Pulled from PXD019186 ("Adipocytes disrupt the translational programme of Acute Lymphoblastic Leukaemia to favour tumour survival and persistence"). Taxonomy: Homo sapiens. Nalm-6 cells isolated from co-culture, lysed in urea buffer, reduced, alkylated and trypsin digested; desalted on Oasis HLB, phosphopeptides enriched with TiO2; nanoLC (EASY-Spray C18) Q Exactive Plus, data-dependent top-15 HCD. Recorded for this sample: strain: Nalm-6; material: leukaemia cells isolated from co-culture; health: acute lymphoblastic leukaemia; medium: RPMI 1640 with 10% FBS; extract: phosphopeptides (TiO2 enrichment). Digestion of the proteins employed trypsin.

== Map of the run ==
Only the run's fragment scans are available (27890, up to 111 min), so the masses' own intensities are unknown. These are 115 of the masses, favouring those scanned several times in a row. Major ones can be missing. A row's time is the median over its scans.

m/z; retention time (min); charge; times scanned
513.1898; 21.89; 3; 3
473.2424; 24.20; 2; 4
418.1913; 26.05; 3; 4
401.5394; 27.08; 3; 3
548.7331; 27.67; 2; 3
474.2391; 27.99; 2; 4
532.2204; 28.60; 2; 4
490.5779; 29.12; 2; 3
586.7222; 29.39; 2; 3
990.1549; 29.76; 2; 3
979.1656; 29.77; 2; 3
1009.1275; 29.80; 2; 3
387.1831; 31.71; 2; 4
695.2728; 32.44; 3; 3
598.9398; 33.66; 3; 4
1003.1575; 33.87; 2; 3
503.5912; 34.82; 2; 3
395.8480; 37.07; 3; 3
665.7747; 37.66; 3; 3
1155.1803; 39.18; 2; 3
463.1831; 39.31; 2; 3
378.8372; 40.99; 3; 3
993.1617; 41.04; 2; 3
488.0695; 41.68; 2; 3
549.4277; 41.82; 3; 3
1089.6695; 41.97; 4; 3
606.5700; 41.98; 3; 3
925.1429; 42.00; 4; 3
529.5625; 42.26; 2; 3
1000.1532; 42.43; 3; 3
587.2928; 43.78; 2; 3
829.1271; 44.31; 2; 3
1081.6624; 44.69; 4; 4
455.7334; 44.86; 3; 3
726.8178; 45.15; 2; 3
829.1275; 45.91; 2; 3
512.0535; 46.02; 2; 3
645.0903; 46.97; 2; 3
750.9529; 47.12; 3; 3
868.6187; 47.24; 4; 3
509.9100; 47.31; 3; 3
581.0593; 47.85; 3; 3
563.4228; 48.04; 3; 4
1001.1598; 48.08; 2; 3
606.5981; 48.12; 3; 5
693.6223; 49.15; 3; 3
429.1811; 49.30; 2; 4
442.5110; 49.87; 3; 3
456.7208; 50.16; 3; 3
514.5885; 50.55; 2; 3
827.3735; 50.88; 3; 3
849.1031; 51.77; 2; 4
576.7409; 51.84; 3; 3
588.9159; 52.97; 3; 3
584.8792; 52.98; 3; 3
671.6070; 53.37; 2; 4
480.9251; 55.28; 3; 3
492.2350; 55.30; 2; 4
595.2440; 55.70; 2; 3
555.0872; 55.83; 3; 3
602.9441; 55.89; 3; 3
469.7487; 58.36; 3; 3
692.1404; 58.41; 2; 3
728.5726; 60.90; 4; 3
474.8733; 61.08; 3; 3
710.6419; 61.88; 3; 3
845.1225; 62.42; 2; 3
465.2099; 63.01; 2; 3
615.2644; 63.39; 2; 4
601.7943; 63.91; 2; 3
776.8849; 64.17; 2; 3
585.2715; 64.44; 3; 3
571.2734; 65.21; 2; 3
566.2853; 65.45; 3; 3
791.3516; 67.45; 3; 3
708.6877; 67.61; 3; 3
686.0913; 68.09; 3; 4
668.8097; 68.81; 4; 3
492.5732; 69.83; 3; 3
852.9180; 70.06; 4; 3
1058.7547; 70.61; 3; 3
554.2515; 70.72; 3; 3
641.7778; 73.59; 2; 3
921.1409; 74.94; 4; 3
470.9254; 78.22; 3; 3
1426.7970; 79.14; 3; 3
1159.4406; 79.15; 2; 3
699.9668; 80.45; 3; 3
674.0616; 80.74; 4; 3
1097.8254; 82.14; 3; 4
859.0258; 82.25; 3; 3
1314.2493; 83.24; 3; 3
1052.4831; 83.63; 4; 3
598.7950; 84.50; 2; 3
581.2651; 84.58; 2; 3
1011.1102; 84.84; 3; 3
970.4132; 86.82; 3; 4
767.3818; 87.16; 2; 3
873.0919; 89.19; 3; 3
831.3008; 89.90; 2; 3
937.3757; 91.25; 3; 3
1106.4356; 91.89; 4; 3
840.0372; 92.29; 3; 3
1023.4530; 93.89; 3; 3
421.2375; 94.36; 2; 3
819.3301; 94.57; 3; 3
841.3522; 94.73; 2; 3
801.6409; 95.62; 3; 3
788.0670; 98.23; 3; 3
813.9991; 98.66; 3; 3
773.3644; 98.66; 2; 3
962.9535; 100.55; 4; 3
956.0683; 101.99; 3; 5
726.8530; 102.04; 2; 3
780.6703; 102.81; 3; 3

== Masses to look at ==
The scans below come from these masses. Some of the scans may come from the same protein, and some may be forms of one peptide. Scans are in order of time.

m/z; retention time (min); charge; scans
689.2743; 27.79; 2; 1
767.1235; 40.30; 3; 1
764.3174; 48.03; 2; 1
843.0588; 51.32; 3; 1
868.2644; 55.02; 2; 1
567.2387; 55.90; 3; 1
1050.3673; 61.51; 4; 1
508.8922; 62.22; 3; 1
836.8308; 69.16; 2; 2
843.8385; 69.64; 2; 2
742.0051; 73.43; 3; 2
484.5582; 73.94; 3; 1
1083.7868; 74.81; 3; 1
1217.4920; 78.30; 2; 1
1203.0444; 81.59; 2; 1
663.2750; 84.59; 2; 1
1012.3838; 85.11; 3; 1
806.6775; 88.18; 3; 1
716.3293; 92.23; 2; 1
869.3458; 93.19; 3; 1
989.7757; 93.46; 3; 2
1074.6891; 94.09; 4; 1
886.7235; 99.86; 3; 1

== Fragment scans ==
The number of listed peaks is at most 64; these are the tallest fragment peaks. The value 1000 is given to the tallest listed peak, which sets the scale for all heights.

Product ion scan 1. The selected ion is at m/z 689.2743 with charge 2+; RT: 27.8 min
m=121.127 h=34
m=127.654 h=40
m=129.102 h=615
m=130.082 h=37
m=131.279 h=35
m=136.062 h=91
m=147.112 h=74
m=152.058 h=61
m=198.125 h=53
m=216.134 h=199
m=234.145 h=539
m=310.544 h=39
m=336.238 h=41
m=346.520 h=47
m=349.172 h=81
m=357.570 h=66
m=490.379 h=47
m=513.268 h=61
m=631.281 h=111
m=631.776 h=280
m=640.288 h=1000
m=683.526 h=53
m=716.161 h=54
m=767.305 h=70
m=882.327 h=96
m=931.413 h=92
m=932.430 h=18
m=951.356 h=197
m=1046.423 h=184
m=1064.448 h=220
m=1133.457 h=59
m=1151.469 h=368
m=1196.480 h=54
Matched peaks: {"y1": 147.112, "y2": 234.145, "y3": 349.172, "y7": 767.305, "y8": 882.327, "b2": 216.134, "y1-H2O": 129.102, "y9-H3PO4": 951.356, "y11-H3PO4": 1151.469, "b2-H2O": 198.125, "b5-H3PO4": 513.268, "b10-H3PO4": 1046.423, "b11-H3PO4": 1133.457, "precursor-H3PO4++": 640.288}
Potential peptides:
1. KSLS[Phospho]DSESDDSK | fairly high
Protein: Chromobox protein homolog 3 (CBX3, Q13185)

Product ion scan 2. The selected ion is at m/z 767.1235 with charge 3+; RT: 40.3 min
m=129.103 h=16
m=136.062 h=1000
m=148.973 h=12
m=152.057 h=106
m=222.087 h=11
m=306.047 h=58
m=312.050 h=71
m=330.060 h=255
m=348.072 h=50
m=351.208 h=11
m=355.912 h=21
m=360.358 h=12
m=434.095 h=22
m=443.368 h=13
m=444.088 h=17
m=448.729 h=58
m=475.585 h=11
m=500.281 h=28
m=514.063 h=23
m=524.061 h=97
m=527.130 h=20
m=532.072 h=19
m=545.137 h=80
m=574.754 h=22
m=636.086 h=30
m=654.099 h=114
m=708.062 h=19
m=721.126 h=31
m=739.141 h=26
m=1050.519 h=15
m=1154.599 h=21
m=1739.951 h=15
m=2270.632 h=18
Matched peaks: {"y8++": 500.281}
Potential peptides:
1. KMSIPLLLPLPPSLPLLWDR | very low
Protein: Nuclear pore-associated protein 1 (NPAP1, Q9NZP6), if the peptide is right

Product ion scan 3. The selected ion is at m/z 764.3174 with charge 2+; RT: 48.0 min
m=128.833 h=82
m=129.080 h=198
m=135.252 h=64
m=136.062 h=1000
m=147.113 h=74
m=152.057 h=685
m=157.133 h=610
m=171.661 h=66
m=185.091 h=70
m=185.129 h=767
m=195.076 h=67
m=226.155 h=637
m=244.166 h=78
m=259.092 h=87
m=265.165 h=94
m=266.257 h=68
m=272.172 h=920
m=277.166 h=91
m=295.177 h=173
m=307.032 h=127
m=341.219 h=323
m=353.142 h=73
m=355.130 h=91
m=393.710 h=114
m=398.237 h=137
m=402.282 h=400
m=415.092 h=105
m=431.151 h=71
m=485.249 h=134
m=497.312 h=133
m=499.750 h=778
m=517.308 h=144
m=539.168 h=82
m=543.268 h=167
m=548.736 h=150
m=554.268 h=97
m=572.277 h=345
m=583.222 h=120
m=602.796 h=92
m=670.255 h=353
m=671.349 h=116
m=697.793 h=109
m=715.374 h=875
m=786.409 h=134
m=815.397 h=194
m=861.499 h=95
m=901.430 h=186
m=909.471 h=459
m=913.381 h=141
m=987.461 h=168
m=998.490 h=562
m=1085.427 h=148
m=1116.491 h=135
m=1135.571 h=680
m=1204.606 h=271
Matched peaks: {"y2": 272.172, "y5": 583.222, "y6": 670.255, "y9": 913.381, "y11": 1085.427, "b2": 185.129, "y5-H3PO4": 485.249, "y6-H3PO4": 572.277, "y7-H3PO4": 671.349, "y9-H3PO4": 815.397, "y12-H3PO4": 1116.491, "a2": 157.133}
Potential peptides:
1. ALEEGDGSVSGSS[Phospho]PR | fairly high
Protein: Formin-binding protein 4 (FNBP4, Q8N3X1)

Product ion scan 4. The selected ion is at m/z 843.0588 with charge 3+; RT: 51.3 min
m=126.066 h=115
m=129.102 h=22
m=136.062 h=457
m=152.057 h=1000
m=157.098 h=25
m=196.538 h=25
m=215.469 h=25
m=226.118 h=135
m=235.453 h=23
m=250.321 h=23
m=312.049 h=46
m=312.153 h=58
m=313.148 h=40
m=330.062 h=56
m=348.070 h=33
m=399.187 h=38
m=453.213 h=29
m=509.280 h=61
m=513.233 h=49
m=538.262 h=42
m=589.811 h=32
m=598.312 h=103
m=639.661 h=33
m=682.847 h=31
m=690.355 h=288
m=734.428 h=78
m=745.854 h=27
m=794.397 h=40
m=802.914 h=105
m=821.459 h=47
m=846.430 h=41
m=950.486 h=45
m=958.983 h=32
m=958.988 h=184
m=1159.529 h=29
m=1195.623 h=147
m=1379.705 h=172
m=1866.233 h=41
Matched peaks: {"y4": 509.280, "y6": 734.428, "y7": 821.459, "y10": 1195.623, "y10++": 598.312, "y12": 1379.705, "y12++": 690.355, "y14++": 802.914, "y15++": 846.430, "y17++": 958.983, "y1-H2O": 129.102, "y14-NH3++": 794.397, "y17-NH3++": 950.486, "b3-H2O": 312.153, "b4-H3PO4": 399.187, "b5-H3PO4": 513.233, "int. PQS": 313.148, "int. PQSPQ": 538.262}
Potential peptides:
1. DTLS[Phospho]NPQSPQPSPYNSPKPQHK | low
2. DT[Phospho]LSNPQSPQPSPYNSPKPQHK | very low
Positional isomers that this scan does not fully resolve.
Protein: E3 ubiquitin-protein ligase NEDD4-like (NEDD4L, Q96PU5)

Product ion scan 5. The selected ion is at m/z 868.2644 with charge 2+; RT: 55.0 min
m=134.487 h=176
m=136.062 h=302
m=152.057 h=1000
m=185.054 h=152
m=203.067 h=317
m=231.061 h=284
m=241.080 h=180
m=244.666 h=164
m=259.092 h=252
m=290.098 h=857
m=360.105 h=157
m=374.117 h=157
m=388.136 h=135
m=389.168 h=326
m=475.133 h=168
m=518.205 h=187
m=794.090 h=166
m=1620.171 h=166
Matched peaks: {"b2": 231.061, "b3": 360.105, "b4": 475.133, "y3-H3PO4": 290.098, "y4-H3PO4": 389.168, "y5-H3PO4": 518.205, "a2": 203.067, "int. EE-H2O": 241.080, "int. EE": 259.092, "int. EDE": 374.117, "int. EEE": 388.136}
Potential peptides:
1. DDEDEEEEEEVSDS[Phospho] | low
2. DDEDEEEEEEVS[Phospho]DS | very low
Positional isomers that this scan does not fully resolve.
Protein: Smad nuclear-interacting protein 1 (SNIP1, Q8TAD8)

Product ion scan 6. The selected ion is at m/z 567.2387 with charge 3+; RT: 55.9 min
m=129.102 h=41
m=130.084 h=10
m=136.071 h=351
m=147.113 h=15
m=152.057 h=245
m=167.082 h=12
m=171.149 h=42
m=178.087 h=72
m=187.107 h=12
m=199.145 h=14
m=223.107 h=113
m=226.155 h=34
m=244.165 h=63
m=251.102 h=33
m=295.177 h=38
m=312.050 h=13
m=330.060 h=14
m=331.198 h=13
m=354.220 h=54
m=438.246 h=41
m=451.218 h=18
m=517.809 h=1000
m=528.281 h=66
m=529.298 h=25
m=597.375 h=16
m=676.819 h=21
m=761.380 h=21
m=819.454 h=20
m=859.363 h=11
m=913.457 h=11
Matched peaks: {"y1": 147.113, "y2": 244.165, "y3": 331.198, "y5": 529.298, "y7": 859.363, "b2": 251.102, "y1-H2O": 129.102, "y1-NH3": 130.084, "y2-H2O": 226.155, "y7-H3PO4": 761.380, "a2": 223.107}
Potential peptides:
1. YSPTS[Phospho]PKYS[Phospho]PTSPK | low
2. YS[Phospho]PTSPKYS[Phospho]PTSPK | very low
3. YSPT[Phospho]SPKYS[Phospho]PTSPK | very low
Positional isomers that this scan does not fully resolve.
Protein: DNA-directed RNA polymerase II subunit RPB1 (POLR2A, P24928)

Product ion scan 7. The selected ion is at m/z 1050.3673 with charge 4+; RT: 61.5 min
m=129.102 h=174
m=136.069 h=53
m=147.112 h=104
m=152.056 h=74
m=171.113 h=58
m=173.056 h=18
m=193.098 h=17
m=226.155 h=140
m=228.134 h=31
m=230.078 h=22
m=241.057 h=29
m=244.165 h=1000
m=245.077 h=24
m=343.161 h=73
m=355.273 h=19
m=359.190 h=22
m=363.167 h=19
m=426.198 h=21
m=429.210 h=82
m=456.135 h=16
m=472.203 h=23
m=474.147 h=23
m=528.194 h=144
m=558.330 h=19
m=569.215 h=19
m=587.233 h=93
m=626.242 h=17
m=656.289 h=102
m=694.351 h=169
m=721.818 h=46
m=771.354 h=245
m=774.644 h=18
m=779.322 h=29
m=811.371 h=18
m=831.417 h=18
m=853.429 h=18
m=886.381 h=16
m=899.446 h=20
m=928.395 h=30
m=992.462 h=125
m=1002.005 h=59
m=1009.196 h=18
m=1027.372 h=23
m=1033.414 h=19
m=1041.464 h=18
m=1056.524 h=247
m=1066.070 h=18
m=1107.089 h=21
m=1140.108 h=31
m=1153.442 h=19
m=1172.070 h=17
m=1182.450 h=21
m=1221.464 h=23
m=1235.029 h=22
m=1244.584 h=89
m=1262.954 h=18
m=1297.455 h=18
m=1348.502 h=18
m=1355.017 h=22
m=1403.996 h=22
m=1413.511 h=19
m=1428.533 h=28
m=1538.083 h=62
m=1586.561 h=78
Matched peaks: {"y1": 147.112, "y2": 244.165, "y3": 359.190, "y7": 771.354, "y8": 899.446, "b2": 171.113, "b3": 228.134, "b4": 343.161, "b5": 472.203, "b6": 587.233, "y1-H2O": 129.102, "y2-H2O": 226.155, "y6-H2O": 656.289, "y13-H3PO4++": 721.818, "b6-H2O": 569.215, "b7-H2O": 626.242, "int. GD": 173.056, "int. GGD": 230.078, "int. DE": 245.077, "int. PEADD": 528.194}
Potential peptides:
1. LGGDEDGYEEEEDENS[Phospho]RQS[Phospho]EDDDS[Phospho]ETEKPEADDPK | very low
2. LGGDEDGY[Phospho]EEEEDENSRQS[Phospho]EDDDS[Phospho]ETEKPEADDPK | very low
3. LGGDEDGY[Phospho]EEEEDENS[Phospho]RQSEDDDS[Phospho]ETEKPEADDPK | very low
4. LGGDEDGYEEEEDENS[Phospho]RQS[Phospho]EDDDSET[Phospho]EKPEADDPK | very low
Positional isomers that this scan does not fully resolve.
Protein: SAP30-binding protein (SAP30BP, Q9UHR5), if the peptide is right

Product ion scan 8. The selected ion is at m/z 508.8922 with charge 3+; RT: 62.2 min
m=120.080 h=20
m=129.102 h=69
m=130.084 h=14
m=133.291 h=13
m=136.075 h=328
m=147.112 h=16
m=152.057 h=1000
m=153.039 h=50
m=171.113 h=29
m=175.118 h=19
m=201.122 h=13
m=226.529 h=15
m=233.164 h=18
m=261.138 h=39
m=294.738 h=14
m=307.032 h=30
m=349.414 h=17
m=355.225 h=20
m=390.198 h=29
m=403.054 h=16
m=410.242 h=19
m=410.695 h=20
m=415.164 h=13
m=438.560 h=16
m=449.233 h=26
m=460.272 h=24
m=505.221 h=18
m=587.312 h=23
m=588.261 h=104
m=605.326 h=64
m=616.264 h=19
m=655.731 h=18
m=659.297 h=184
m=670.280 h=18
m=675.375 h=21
Matched peaks: {"y1": 147.112, "y3": 390.198, "y4": 505.221, "b5": 605.326, "y1-H2O": 129.102, "y5-H3PO4": 588.261, "y6-H3PO4": 659.297, "b5-H2O": 587.312, "b10-H2O++": 616.264, "F immonium": 120.080, "Y immonium": 136.075}
Potential peptides:
1. KFLESYAT[Phospho]DNEK | fairly high
Protein: Regulator of nonsense transcripts 3B (UPF3B, Q9BZI7)

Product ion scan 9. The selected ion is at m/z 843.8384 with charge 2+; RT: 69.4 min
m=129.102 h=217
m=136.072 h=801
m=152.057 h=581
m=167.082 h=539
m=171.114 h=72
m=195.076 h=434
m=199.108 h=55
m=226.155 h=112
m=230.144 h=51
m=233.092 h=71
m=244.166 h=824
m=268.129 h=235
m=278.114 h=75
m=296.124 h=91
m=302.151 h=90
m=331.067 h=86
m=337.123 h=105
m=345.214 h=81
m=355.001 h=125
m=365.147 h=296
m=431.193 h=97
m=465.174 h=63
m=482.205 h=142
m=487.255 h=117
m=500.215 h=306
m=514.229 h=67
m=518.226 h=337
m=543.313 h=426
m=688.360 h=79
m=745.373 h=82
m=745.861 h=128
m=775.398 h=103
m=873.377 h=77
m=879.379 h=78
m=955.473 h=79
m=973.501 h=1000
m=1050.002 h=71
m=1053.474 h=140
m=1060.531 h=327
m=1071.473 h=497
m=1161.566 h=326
Matched peaks: {"y2": 244.166, "y3": 345.214, "y5": 543.313, "y7": 873.377, "y9": 1071.473, "b2": 331.067, "y1-H2O": 129.102, "y2-H2O": 226.155, "y7-H3PO4": 775.398, "y9-H3PO4": 973.501, "y9-H2O": 1053.474, "y9-H3PO4++": 487.255, "y10-H3PO4": 1060.531, "y11-H3PO4": 1161.566, "b2-H3PO4": 233.092, "b4-H3PO4": 431.193, "b5-H3PO4": 518.226, "b8-H3PO4": 879.379, "int. PT-CO": 171.114, "int. PT": 199.108}
Potential peptides:
1. YS[Phospho]PTSPTYS[Phospho]PTTPK | high
Protein: DNA-directed RNA polymerase II subunit RPB1 (POLR2A, P24928)

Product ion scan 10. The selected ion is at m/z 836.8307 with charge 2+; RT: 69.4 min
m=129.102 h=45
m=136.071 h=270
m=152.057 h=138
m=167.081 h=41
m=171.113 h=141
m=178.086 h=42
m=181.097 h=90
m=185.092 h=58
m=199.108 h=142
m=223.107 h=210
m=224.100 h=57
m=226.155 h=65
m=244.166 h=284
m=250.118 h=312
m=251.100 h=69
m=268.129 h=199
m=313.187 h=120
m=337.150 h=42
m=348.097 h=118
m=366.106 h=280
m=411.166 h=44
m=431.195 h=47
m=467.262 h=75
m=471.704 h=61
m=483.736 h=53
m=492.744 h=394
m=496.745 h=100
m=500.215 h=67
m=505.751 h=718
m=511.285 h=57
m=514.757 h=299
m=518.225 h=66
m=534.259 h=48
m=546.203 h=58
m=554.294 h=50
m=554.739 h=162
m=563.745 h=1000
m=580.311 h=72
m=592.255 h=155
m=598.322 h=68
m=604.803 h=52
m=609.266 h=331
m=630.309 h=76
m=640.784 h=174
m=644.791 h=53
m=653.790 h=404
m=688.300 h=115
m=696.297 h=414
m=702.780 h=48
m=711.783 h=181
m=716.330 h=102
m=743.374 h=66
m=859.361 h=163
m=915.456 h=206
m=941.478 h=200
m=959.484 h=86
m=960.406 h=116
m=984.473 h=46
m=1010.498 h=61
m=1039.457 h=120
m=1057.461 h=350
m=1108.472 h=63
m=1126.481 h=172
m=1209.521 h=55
Matched peaks: {"y2": 244.166, "y3": 411.166, "y5": 609.266, "y6": 696.297, "y7": 859.361, "y8": 960.406, "y9": 1057.461, "y12++": 711.783, "b2": 251.100, "y1-H2O": 129.102, "y2-H2O": 226.155, "y3-H3PO4": 313.187, "y5-H3PO4": 511.285, "y6-H3PO4": 598.322, "y8-H2O++": 471.704, "y9-H3PO4": 959.484, "y9-H2O": 1039.457, "y10-H3PO4": 1126.481, "y10-H3PO4++": 563.745, "y12-H2O++": 702.780, "b4-H2O": 431.195, "b5-H3PO4": 518.225, "b7-H3PO4": 716.330, "a2": 223.107, "int. SP-H2O": 167.081, "int. PT-CO": 171.113, "int. PT-H2O": 181.097, "int. SP": 185.092, "int. PT": 199.108, "int. PTS[Phospho]-H2O": 348.097, "int. PTS[Phospho]": 366.106}
Potential peptides:
1. YSPTS[Phospho]PTYSPTS[Phospho]PK | high
Protein: DNA-directed RNA polymerase II subunit RPB1 (POLR2A, P24928)

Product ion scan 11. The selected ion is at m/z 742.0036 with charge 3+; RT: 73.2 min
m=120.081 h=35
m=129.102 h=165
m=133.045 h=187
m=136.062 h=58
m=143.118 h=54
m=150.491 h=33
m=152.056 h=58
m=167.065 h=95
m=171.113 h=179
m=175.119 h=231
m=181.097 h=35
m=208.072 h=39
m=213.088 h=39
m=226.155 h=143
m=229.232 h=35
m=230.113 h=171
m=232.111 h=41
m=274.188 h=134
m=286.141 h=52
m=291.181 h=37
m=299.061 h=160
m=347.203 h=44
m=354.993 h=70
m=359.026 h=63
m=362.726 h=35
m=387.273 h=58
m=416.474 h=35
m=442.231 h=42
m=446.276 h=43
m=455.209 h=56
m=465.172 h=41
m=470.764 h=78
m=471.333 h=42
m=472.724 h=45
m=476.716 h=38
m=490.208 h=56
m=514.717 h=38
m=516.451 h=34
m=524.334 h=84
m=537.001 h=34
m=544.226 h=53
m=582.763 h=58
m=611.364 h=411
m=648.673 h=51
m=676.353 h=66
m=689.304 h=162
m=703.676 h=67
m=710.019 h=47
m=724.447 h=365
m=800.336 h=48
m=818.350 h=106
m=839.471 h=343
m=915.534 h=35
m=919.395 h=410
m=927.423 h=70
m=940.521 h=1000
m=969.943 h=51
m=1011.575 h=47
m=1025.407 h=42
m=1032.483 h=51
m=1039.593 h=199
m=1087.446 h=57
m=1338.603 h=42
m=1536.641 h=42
Matched peaks: {"y1": 175.119, "y2": 274.188, "y3": 387.273, "y4": 524.334, "y5": 611.364, "y6": 724.447, "y6++": 362.726, "y7": 839.471, "y8": 940.521, "y8++": 470.764, "y9": 1039.593, "b2": 226.155, "b4": 442.231, "b10": 1025.407, "b10-H3PO4": 927.423, "b11-H3PO4": 1087.446, "b11-H3PO4++": 544.226, "C(cam) immonium": 133.045}
Potential peptides:
1. KPTDGAS[Phospho]SSNC[Carbamidomethyl]VTDISHLVR | very low
2. KPTDGASS[Phospho]SNC[Carbamidomethyl]VTDISHLVR | very low
3. KPTDGASSS[Phospho]NC[Carbamidomethyl]VTDISHLVR | very low
Positional isomers that this scan does not fully resolve.
Protein: Nuclear autoantigenic sperm protein (NASP, P49321)

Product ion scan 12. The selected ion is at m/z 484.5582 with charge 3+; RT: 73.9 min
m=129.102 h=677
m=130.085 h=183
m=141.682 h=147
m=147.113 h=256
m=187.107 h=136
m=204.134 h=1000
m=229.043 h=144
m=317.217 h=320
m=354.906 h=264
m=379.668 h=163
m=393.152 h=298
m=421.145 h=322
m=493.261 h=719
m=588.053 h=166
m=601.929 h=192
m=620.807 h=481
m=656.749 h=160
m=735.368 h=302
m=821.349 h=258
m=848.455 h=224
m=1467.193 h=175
Matched peaks: {"y1": 147.113, "y2": 204.134, "y3": 317.217, "y7": 735.368, "y8": 848.455, "y9++": 493.261, "y1-H2O": 129.102, "y1-NH3": 130.085, "y2-NH3": 187.107, "y12-H3PO4++": 620.807}
Potential peptides:
1. IS[Phospho]DAHLADTMIGK | high
Protein: Spindlin-1 (SPIN1, Q9Y657)

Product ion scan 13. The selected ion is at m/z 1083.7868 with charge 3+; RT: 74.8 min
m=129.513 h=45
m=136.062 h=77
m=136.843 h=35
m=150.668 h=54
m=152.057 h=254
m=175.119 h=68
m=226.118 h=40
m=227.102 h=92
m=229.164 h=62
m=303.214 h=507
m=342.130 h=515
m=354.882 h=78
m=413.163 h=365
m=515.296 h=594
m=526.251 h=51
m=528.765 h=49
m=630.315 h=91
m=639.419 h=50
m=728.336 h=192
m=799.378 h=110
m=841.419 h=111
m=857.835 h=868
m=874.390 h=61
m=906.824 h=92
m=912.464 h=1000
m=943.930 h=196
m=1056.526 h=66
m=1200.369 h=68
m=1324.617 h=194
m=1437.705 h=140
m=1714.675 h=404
Matched peaks: {"y1": 175.119, "y2": 303.214, "y4": 515.296, "y5": 630.315, "y7": 874.390, "y15++": 906.824, "b3": 226.118, "b7": 728.336, "b8": 799.378, "b9": 912.464, "b13": 1324.617, "b14": 1437.705, "y15-H3PO4": 1714.675, "y15-H3PO4++": 857.835, "int. PE": 227.102, "int. PED": 342.130, "int. PEDA": 413.163, "int. PEDAI": 526.251}
Potential peptides:
1. APGVQM[Oxidation]QAIPEDAIPEES[Phospho]GDEDEDDPDKR | fairly high
Protein: Histone deacetylase 1 (HDAC1, Q13547)

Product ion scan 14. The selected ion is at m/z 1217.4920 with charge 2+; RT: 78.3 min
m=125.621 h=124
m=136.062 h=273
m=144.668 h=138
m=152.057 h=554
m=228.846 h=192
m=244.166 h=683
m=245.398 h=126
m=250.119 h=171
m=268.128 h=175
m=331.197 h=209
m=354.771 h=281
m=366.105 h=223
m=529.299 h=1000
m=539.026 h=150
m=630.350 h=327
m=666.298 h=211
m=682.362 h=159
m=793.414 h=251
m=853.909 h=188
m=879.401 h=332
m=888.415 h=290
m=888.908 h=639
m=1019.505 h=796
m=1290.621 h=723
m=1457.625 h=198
Matched peaks: {"y2": 244.166, "y3": 331.197, "y5": 529.299, "y6": 630.350, "y7": 793.414, "y9": 1019.505, "y12": 1290.621, "y13": 1457.625, "y16-H3PO4++": 853.909, "b8-H3PO4": 879.401, "int. PTS[Phospho]": 366.105}
Potential peptides:
1. YTPTS[Phospho]PSYS[Phospho]PSSPEYTPTSPK | low
2. YT[Phospho]PTSPSYS[Phospho]PSSPEYTPTSPK | very low
3. YTPT[Phospho]SPSYS[Phospho]PSSPEYTPTSPK | very low
Positional isomers that this scan does not fully resolve.
Protein: DNA-directed RNA polymerase II subunit RPB1 (POLR2A, P24928), if the peptide is right

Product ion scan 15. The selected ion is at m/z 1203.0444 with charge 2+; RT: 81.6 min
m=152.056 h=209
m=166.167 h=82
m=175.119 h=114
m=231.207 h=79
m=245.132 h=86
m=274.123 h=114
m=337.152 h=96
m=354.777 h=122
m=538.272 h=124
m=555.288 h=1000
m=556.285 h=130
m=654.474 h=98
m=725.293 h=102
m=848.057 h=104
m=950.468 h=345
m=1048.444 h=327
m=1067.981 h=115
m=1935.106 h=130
Matched peaks: {"y1": 175.119, "y5": 555.288, "y10": 1048.444, "b2": 274.123, "y5-NH3": 538.272, "y10-H3PO4": 950.468}
Potential peptides:
1. LC[Carbamidomethyl]QPQSTGSLLGDPAASS[Phospho]PPGER | low
Protein: RNA polymerase II elongation factor ELL (ELL, P55199), if the peptide is right

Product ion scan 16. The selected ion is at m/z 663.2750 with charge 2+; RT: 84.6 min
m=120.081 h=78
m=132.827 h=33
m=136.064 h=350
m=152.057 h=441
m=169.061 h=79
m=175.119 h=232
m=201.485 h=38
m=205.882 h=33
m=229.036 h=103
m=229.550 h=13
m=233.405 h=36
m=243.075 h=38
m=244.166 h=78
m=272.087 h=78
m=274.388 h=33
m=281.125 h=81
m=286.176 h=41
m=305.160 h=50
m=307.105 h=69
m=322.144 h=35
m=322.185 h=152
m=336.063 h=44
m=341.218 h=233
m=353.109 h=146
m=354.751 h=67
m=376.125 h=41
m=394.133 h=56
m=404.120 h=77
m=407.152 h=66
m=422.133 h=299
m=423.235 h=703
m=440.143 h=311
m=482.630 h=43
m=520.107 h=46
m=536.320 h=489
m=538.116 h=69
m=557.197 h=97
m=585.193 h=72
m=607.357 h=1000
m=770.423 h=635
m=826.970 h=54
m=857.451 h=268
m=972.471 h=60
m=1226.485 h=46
Matched peaks: {"y1": 175.119, "y2": 322.185, "y3": 423.235, "y4": 536.320, "y5": 607.357, "y6": 770.423, "y7": 857.451, "y8": 972.471, "y2-NH3": 305.160, "b2-H2O": 169.061, "b3-H2O": 336.063, "b5-H2O": 538.116, "int. AIT": 286.176, "F immonium": 120.081}
Potential peptides:
1. EGS[Phospho]DSYAITFR | high
Protein: 1-phosphatidylinositol 4,5-bisphosphate phosphodiesterase gamma-2 (PLCG2, P16885)

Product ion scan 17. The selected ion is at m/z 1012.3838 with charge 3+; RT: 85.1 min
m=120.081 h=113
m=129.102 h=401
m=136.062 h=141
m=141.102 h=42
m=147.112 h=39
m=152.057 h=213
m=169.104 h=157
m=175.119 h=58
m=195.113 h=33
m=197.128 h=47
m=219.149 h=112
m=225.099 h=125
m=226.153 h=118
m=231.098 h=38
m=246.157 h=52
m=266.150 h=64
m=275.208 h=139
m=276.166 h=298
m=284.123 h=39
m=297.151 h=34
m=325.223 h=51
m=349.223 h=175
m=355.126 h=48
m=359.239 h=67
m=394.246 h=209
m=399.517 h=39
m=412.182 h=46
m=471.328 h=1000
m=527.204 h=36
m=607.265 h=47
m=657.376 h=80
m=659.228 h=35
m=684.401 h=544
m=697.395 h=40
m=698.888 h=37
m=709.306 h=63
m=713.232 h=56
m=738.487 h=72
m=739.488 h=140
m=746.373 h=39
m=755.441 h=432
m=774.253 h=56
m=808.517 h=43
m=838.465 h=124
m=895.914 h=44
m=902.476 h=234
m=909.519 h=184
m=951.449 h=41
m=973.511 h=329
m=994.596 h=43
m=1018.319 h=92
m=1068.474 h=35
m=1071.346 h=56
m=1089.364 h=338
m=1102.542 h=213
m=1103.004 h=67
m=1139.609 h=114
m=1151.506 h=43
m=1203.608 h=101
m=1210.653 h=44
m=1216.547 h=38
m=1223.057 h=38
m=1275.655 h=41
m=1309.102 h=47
Matched peaks: {"y1": 175.119, "y2": 246.157, "y3": 359.239, "y6": 684.401, "y7": 755.441, "y8": 902.476, "y9": 973.511, "y10": 1102.542, "y11": 1203.608, "b2": 225.099, "b6": 659.228, "b7": 774.253, "b9": 1018.319, "b10": 1089.364, "y9-CH4SO": 909.519, "y11-CH4SO": 1139.609, "b10-H2O": 1071.346, "int. APD": 284.123}
Potential peptides:
1. HSMMGDDEDAC[Carbamidomethyl]SDT[Phospho]EATEAM[Oxidation]APDILAR | low
2. HSMMGDDEDAC[Carbamidomethyl]S[Phospho]DTEATEAM[Oxidation]APDILAR | low
Positional isomers that this scan does not fully resolve.
Protein: Protein phosphatase inhibitor 2 (PPP1R2, P41236)

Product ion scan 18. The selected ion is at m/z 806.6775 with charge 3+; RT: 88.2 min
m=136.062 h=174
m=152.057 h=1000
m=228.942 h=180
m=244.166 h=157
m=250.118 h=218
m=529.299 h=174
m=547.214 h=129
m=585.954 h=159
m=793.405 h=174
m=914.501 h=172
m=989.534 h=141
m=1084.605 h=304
Matched peaks: {"y2": 244.166, "y5": 529.299, "y7": 793.405, "y9": 989.534}
Potential peptides:
1. YSPTSPTYS[Phospho]PTS[Phospho]PVYTPTSPK | very low
2. YSPTS[Phospho]PTYSPTS[Phospho]PVYTPTSPK | very low
3. YSPTS[Phospho]PTYS[Phospho]PTSPVYTPTSPK | very low
4. YS[Phospho]PTSPTYSPTS[Phospho]PVYTPTSPK | very low
Positional isomers that this scan does not fully resolve.
Protein: DNA-directed RNA polymerase II subunit RPB1 (POLR2A, P24928), if the peptide is right

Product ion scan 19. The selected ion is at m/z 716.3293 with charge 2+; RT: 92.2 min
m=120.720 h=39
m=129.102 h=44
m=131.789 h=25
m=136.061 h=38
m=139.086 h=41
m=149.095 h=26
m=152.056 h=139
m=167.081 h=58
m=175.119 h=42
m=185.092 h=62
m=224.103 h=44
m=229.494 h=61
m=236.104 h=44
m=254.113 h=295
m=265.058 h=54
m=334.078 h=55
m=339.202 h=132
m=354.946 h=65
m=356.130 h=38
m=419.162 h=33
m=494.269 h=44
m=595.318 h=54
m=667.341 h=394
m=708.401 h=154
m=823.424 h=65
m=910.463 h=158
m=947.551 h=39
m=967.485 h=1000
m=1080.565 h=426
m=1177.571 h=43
Matched peaks: {"y1": 175.119, "y4": 494.269, "y5": 595.318, "y6": 708.401, "y7": 823.424, "y8": 910.463, "y9": 967.485, "y10": 1080.565, "b2": 265.058, "b2-H3PO4": 167.081, "b3-H3PO4": 254.113, "b3-H2O": 334.078, "precursor-H3PO4++": 667.341, "int. PS": 185.092}
Potential peptides:
1. S[Phospho]PSLGSDLTFATR | fairly high
Protein: Beta-2-syntrophin (SNTB2, Q13425)

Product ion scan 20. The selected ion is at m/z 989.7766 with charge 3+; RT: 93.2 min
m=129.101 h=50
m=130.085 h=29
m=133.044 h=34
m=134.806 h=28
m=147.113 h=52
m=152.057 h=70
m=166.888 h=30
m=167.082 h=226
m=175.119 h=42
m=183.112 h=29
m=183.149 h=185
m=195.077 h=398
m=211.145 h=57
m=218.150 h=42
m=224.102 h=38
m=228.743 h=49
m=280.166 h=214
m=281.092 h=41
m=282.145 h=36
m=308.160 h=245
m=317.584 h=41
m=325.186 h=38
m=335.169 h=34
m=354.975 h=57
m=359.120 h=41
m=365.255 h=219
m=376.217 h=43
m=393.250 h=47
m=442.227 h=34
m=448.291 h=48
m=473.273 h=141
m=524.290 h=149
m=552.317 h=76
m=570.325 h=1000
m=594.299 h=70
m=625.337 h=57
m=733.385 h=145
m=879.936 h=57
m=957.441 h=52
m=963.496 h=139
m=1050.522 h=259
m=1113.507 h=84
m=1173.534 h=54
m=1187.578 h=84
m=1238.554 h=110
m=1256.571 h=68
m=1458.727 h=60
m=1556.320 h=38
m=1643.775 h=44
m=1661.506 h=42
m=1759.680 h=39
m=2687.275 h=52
Matched peaks: {"y1": 147.113, "y2": 218.150, "y4": 376.217, "y5": 473.273, "y6": 570.325, "y7": 733.385, "y9": 963.496, "y10": 1050.522, "y11": 1187.578, "y11++": 594.299, "y14": 1458.727, "y22++": 1173.534, "y25": 2687.275, "b2": 281.092, "y1-H2O": 129.101, "y1-NH3": 130.085, "y6-H2O": 552.317, "b2-H3PO4": 183.112, "b3-H3PO4": 280.166, "b4-H3PO4": 393.250, "b5-H3PO4": 524.290, "b6-H3PO4": 625.337, "int. PI-CO": 183.149, "int. PI": 211.145, "int. PPS": 282.145, "int. QDD": 359.120}
Potential peptides:
1. LS[Phospho]PIMTEQDDLGEGDVHSMVYPPSAAK | high
Protein: Forkhead box protein O1 (FOXO1, Q12778)

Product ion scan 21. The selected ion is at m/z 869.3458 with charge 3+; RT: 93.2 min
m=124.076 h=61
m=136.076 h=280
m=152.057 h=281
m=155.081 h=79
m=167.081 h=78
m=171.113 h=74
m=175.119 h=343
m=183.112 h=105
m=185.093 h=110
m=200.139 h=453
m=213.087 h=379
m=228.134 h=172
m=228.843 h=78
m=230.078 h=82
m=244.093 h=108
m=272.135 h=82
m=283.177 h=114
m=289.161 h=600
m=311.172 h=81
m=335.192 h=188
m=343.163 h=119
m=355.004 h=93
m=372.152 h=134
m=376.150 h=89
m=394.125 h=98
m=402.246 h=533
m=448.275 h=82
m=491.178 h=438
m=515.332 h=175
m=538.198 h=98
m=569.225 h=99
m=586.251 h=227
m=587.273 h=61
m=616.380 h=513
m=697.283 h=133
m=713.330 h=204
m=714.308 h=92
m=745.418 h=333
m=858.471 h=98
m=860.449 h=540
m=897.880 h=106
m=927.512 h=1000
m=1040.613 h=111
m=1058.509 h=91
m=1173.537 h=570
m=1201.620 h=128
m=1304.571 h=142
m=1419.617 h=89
Matched peaks: {"y1": 175.119, "y2": 289.161, "y3": 402.246, "y4": 515.332, "y5": 616.380, "y6": 745.418, "y7": 860.449, "b2": 228.134, "b3": 343.163, "b5": 586.251, "b6": 714.308, "y2-NH3": 272.135, "y9-H3PO4": 1058.509, "y10-H3PO4": 1173.537, "y10-H3PO4++": 587.273, "y11-H3PO4": 1304.571, "y12-H3PO4": 1419.617, "y15-H3PO4++": 897.880, "b5-NH3": 569.225, "b6-NH3": 697.283, "a2": 200.139, "int. PD-CO": 185.093, "int. PD": 213.087, "int. DN": 230.078, "int. NE": 244.093, "int. NEQ": 372.152, "int. PDY": 376.150, "int. DYD": 394.125, "int. PDYD": 491.178, "Y immonium": 136.076}
Potential peptides:
1. NLDNEQPDYDMDS[Phospho]EDETLLNR | high
Protein: Enhancer of polycomb homolog 2 (EPC2, Q52LR7)

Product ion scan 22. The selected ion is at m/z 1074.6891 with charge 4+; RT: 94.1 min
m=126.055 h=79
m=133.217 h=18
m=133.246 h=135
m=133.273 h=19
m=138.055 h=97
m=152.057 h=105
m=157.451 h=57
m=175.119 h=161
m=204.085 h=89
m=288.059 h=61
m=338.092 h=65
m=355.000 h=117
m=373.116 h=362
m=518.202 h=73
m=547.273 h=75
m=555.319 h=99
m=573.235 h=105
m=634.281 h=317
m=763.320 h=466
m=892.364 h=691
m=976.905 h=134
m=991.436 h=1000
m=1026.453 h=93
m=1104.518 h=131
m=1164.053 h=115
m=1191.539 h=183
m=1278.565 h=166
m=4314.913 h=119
Matched peaks: {"y1": 175.119, "y5": 634.281, "y6": 763.320, "y7": 892.364, "y8": 991.436, "y9": 1104.518, "y10": 1191.539, "y11": 1278.565, "int. PC[Carbamidomethyl]D": 373.116, "int. PGS[Phospho]PV": 518.202, "int. PC[Carbamidomethyl]DLS": 573.235}
Potential peptides:
1. LSSSEETESTQC[Carbamidomethyl]C[Carbamidomethyl]PGS[Phospho]PVAQTESPC[Carbamidomethyl]DLSSIVEEENTDR | very low
2. LSSSEETESTQC[Carbamidomethyl]C[Carbamidomethyl]PGSPVAQTES[Phospho]PC[Carbamidomethyl]DLSSIVEEENTDR | very low
Positional isomers that this scan does not fully resolve.
Protein: A-kinase anchor protein 13 (AKAP13, Q12802), if the peptide is right

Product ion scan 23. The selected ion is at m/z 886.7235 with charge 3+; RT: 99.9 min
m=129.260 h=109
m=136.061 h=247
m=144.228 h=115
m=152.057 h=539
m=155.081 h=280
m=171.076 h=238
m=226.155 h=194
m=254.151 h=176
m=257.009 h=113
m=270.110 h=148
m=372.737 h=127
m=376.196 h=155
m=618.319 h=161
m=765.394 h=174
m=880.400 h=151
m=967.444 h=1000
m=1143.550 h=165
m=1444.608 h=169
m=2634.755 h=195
Matched peaks: {"y3": 376.196, "y5": 618.319, "y6": 765.394, "y7": 880.400, "y8": 967.444, "b2": 155.081, "b3": 254.151, "a3": 226.155, "int. PGD": 270.110}
Potential peptides:
1. GPVPGDLSQTSEDQS[Phospho]LSDFEISNR | very low
2. GPVPGDLS[Phospho]QTSEDQSLSDFEISNR | very low
3. GPVPGDLSQTS[Phospho]EDQSLSDFEISNR | very low
4. GPVPGDLSQT[Phospho]SEDQSLSDFEISNR | very low
Positional isomers that this scan does not fully resolve.
Protein: Sorting nexin-29 (SNX29, Q8TEQ0)

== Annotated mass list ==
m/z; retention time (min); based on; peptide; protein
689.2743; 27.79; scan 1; KSLS[Phospho]DSESDDSK; CBX3
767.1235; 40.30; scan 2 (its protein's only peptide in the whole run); KMSIPLLLPLPPSLPLLWDR (only a guess); NPAP1, if the peptide is right (rests on one peptide)
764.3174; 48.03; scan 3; ALEEGDGSVSGSS[Phospho]PR; FNBP4
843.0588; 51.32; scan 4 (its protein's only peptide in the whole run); DTLS[Phospho]NPQSPQPSPYNSPKPQHK (site uncertain); NEDD4L (rests on one peptide)
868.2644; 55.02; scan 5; DDEDEEEEEEVSDS[Phospho] (site uncertain); SNIP1
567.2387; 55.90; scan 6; YSPTS[Phospho]PKYS[Phospho]PTSPK (site uncertain); POLR2A
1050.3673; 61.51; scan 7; LGGDEDGYEEEEDENS[Phospho]RQS[Phospho]EDDDS[Phospho]ETEKPEADDPK (only a guess); SAP30BP, if the peptide is right
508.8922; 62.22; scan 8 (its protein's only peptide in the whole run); KFLESYAT[Phospho]DNEK; UPF3B (rests on one peptide)
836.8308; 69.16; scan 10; YSPTS[Phospho]PTYSPTS[Phospho]PK; POLR2A
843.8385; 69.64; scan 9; YS[Phospho]PTSPTYS[Phospho]PTTPK; POLR2A
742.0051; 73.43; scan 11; KPTDGAS[Phospho]SSNC[Carbamidomethyl]VTDISHLVR (site uncertain); NASP
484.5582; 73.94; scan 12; IS[Phospho]DAHLADTMIGK; SPIN1
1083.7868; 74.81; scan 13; APGVQM[Oxidation]QAIPEDAIPEES[Phospho]GDEDEDDPDKR; HDAC1
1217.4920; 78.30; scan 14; YTPTS[Phospho]PSYS[Phospho]PSSPEYTPTSPK (uncertain); POLR2A, if the peptide is right
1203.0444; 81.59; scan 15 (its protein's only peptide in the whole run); LC[Carbamidomethyl]QPQSTGSLLGDPAASS[Phospho]PPGER (uncertain); ELL, if the peptide is right (rests on one peptide)
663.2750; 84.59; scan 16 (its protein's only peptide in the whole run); EGS[Phospho]DSYAITFR; PLCG2 (rests on one peptide)
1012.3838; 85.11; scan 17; HSMMGDDEDAC[Carbamidomethyl]SDT[Phospho]EATEAM[Oxidation]APDILAR (site uncertain); PPP1R2
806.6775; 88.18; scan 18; YSPTSPTYS[Phospho]PTS[Phospho]PVYTPTSPK (only a guess); POLR2A, if the peptide is right
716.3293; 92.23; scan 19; S[Phospho]PSLGSDLTFATR; SNTB2
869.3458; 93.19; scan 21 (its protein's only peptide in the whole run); NLDNEQPDYDMDS[Phospho]EDETLLNR; EPC2 (rests on one peptide)
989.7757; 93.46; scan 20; LS[Phospho]PIMTEQDDLGEGDVHSMVYPPSAAK; FOXO1
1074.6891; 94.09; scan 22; LSSSEETESTQC[Carbamidomethyl]C[Carbamidomethyl]PGS[Phospho]PVAQTESPC[Carbamidomethyl]DLSSIVEEENTDR (only a guess); AKAP13, if the peptide is right
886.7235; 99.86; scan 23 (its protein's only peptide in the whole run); GPVPGDLSQTSEDQS[Phospho]LSDFEISNR (site uncertain); SNX29 (rests on one peptide)

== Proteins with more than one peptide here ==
- Scans 6, 9 and 10: 3 peptides of DNA-directed RNA polymerase II subunit RPB1 (POLR2A, P24928). These scans cover residues 1860-1887 and 1909-1922 of its 1970 residues. Scans 14 and 18 may belong here too.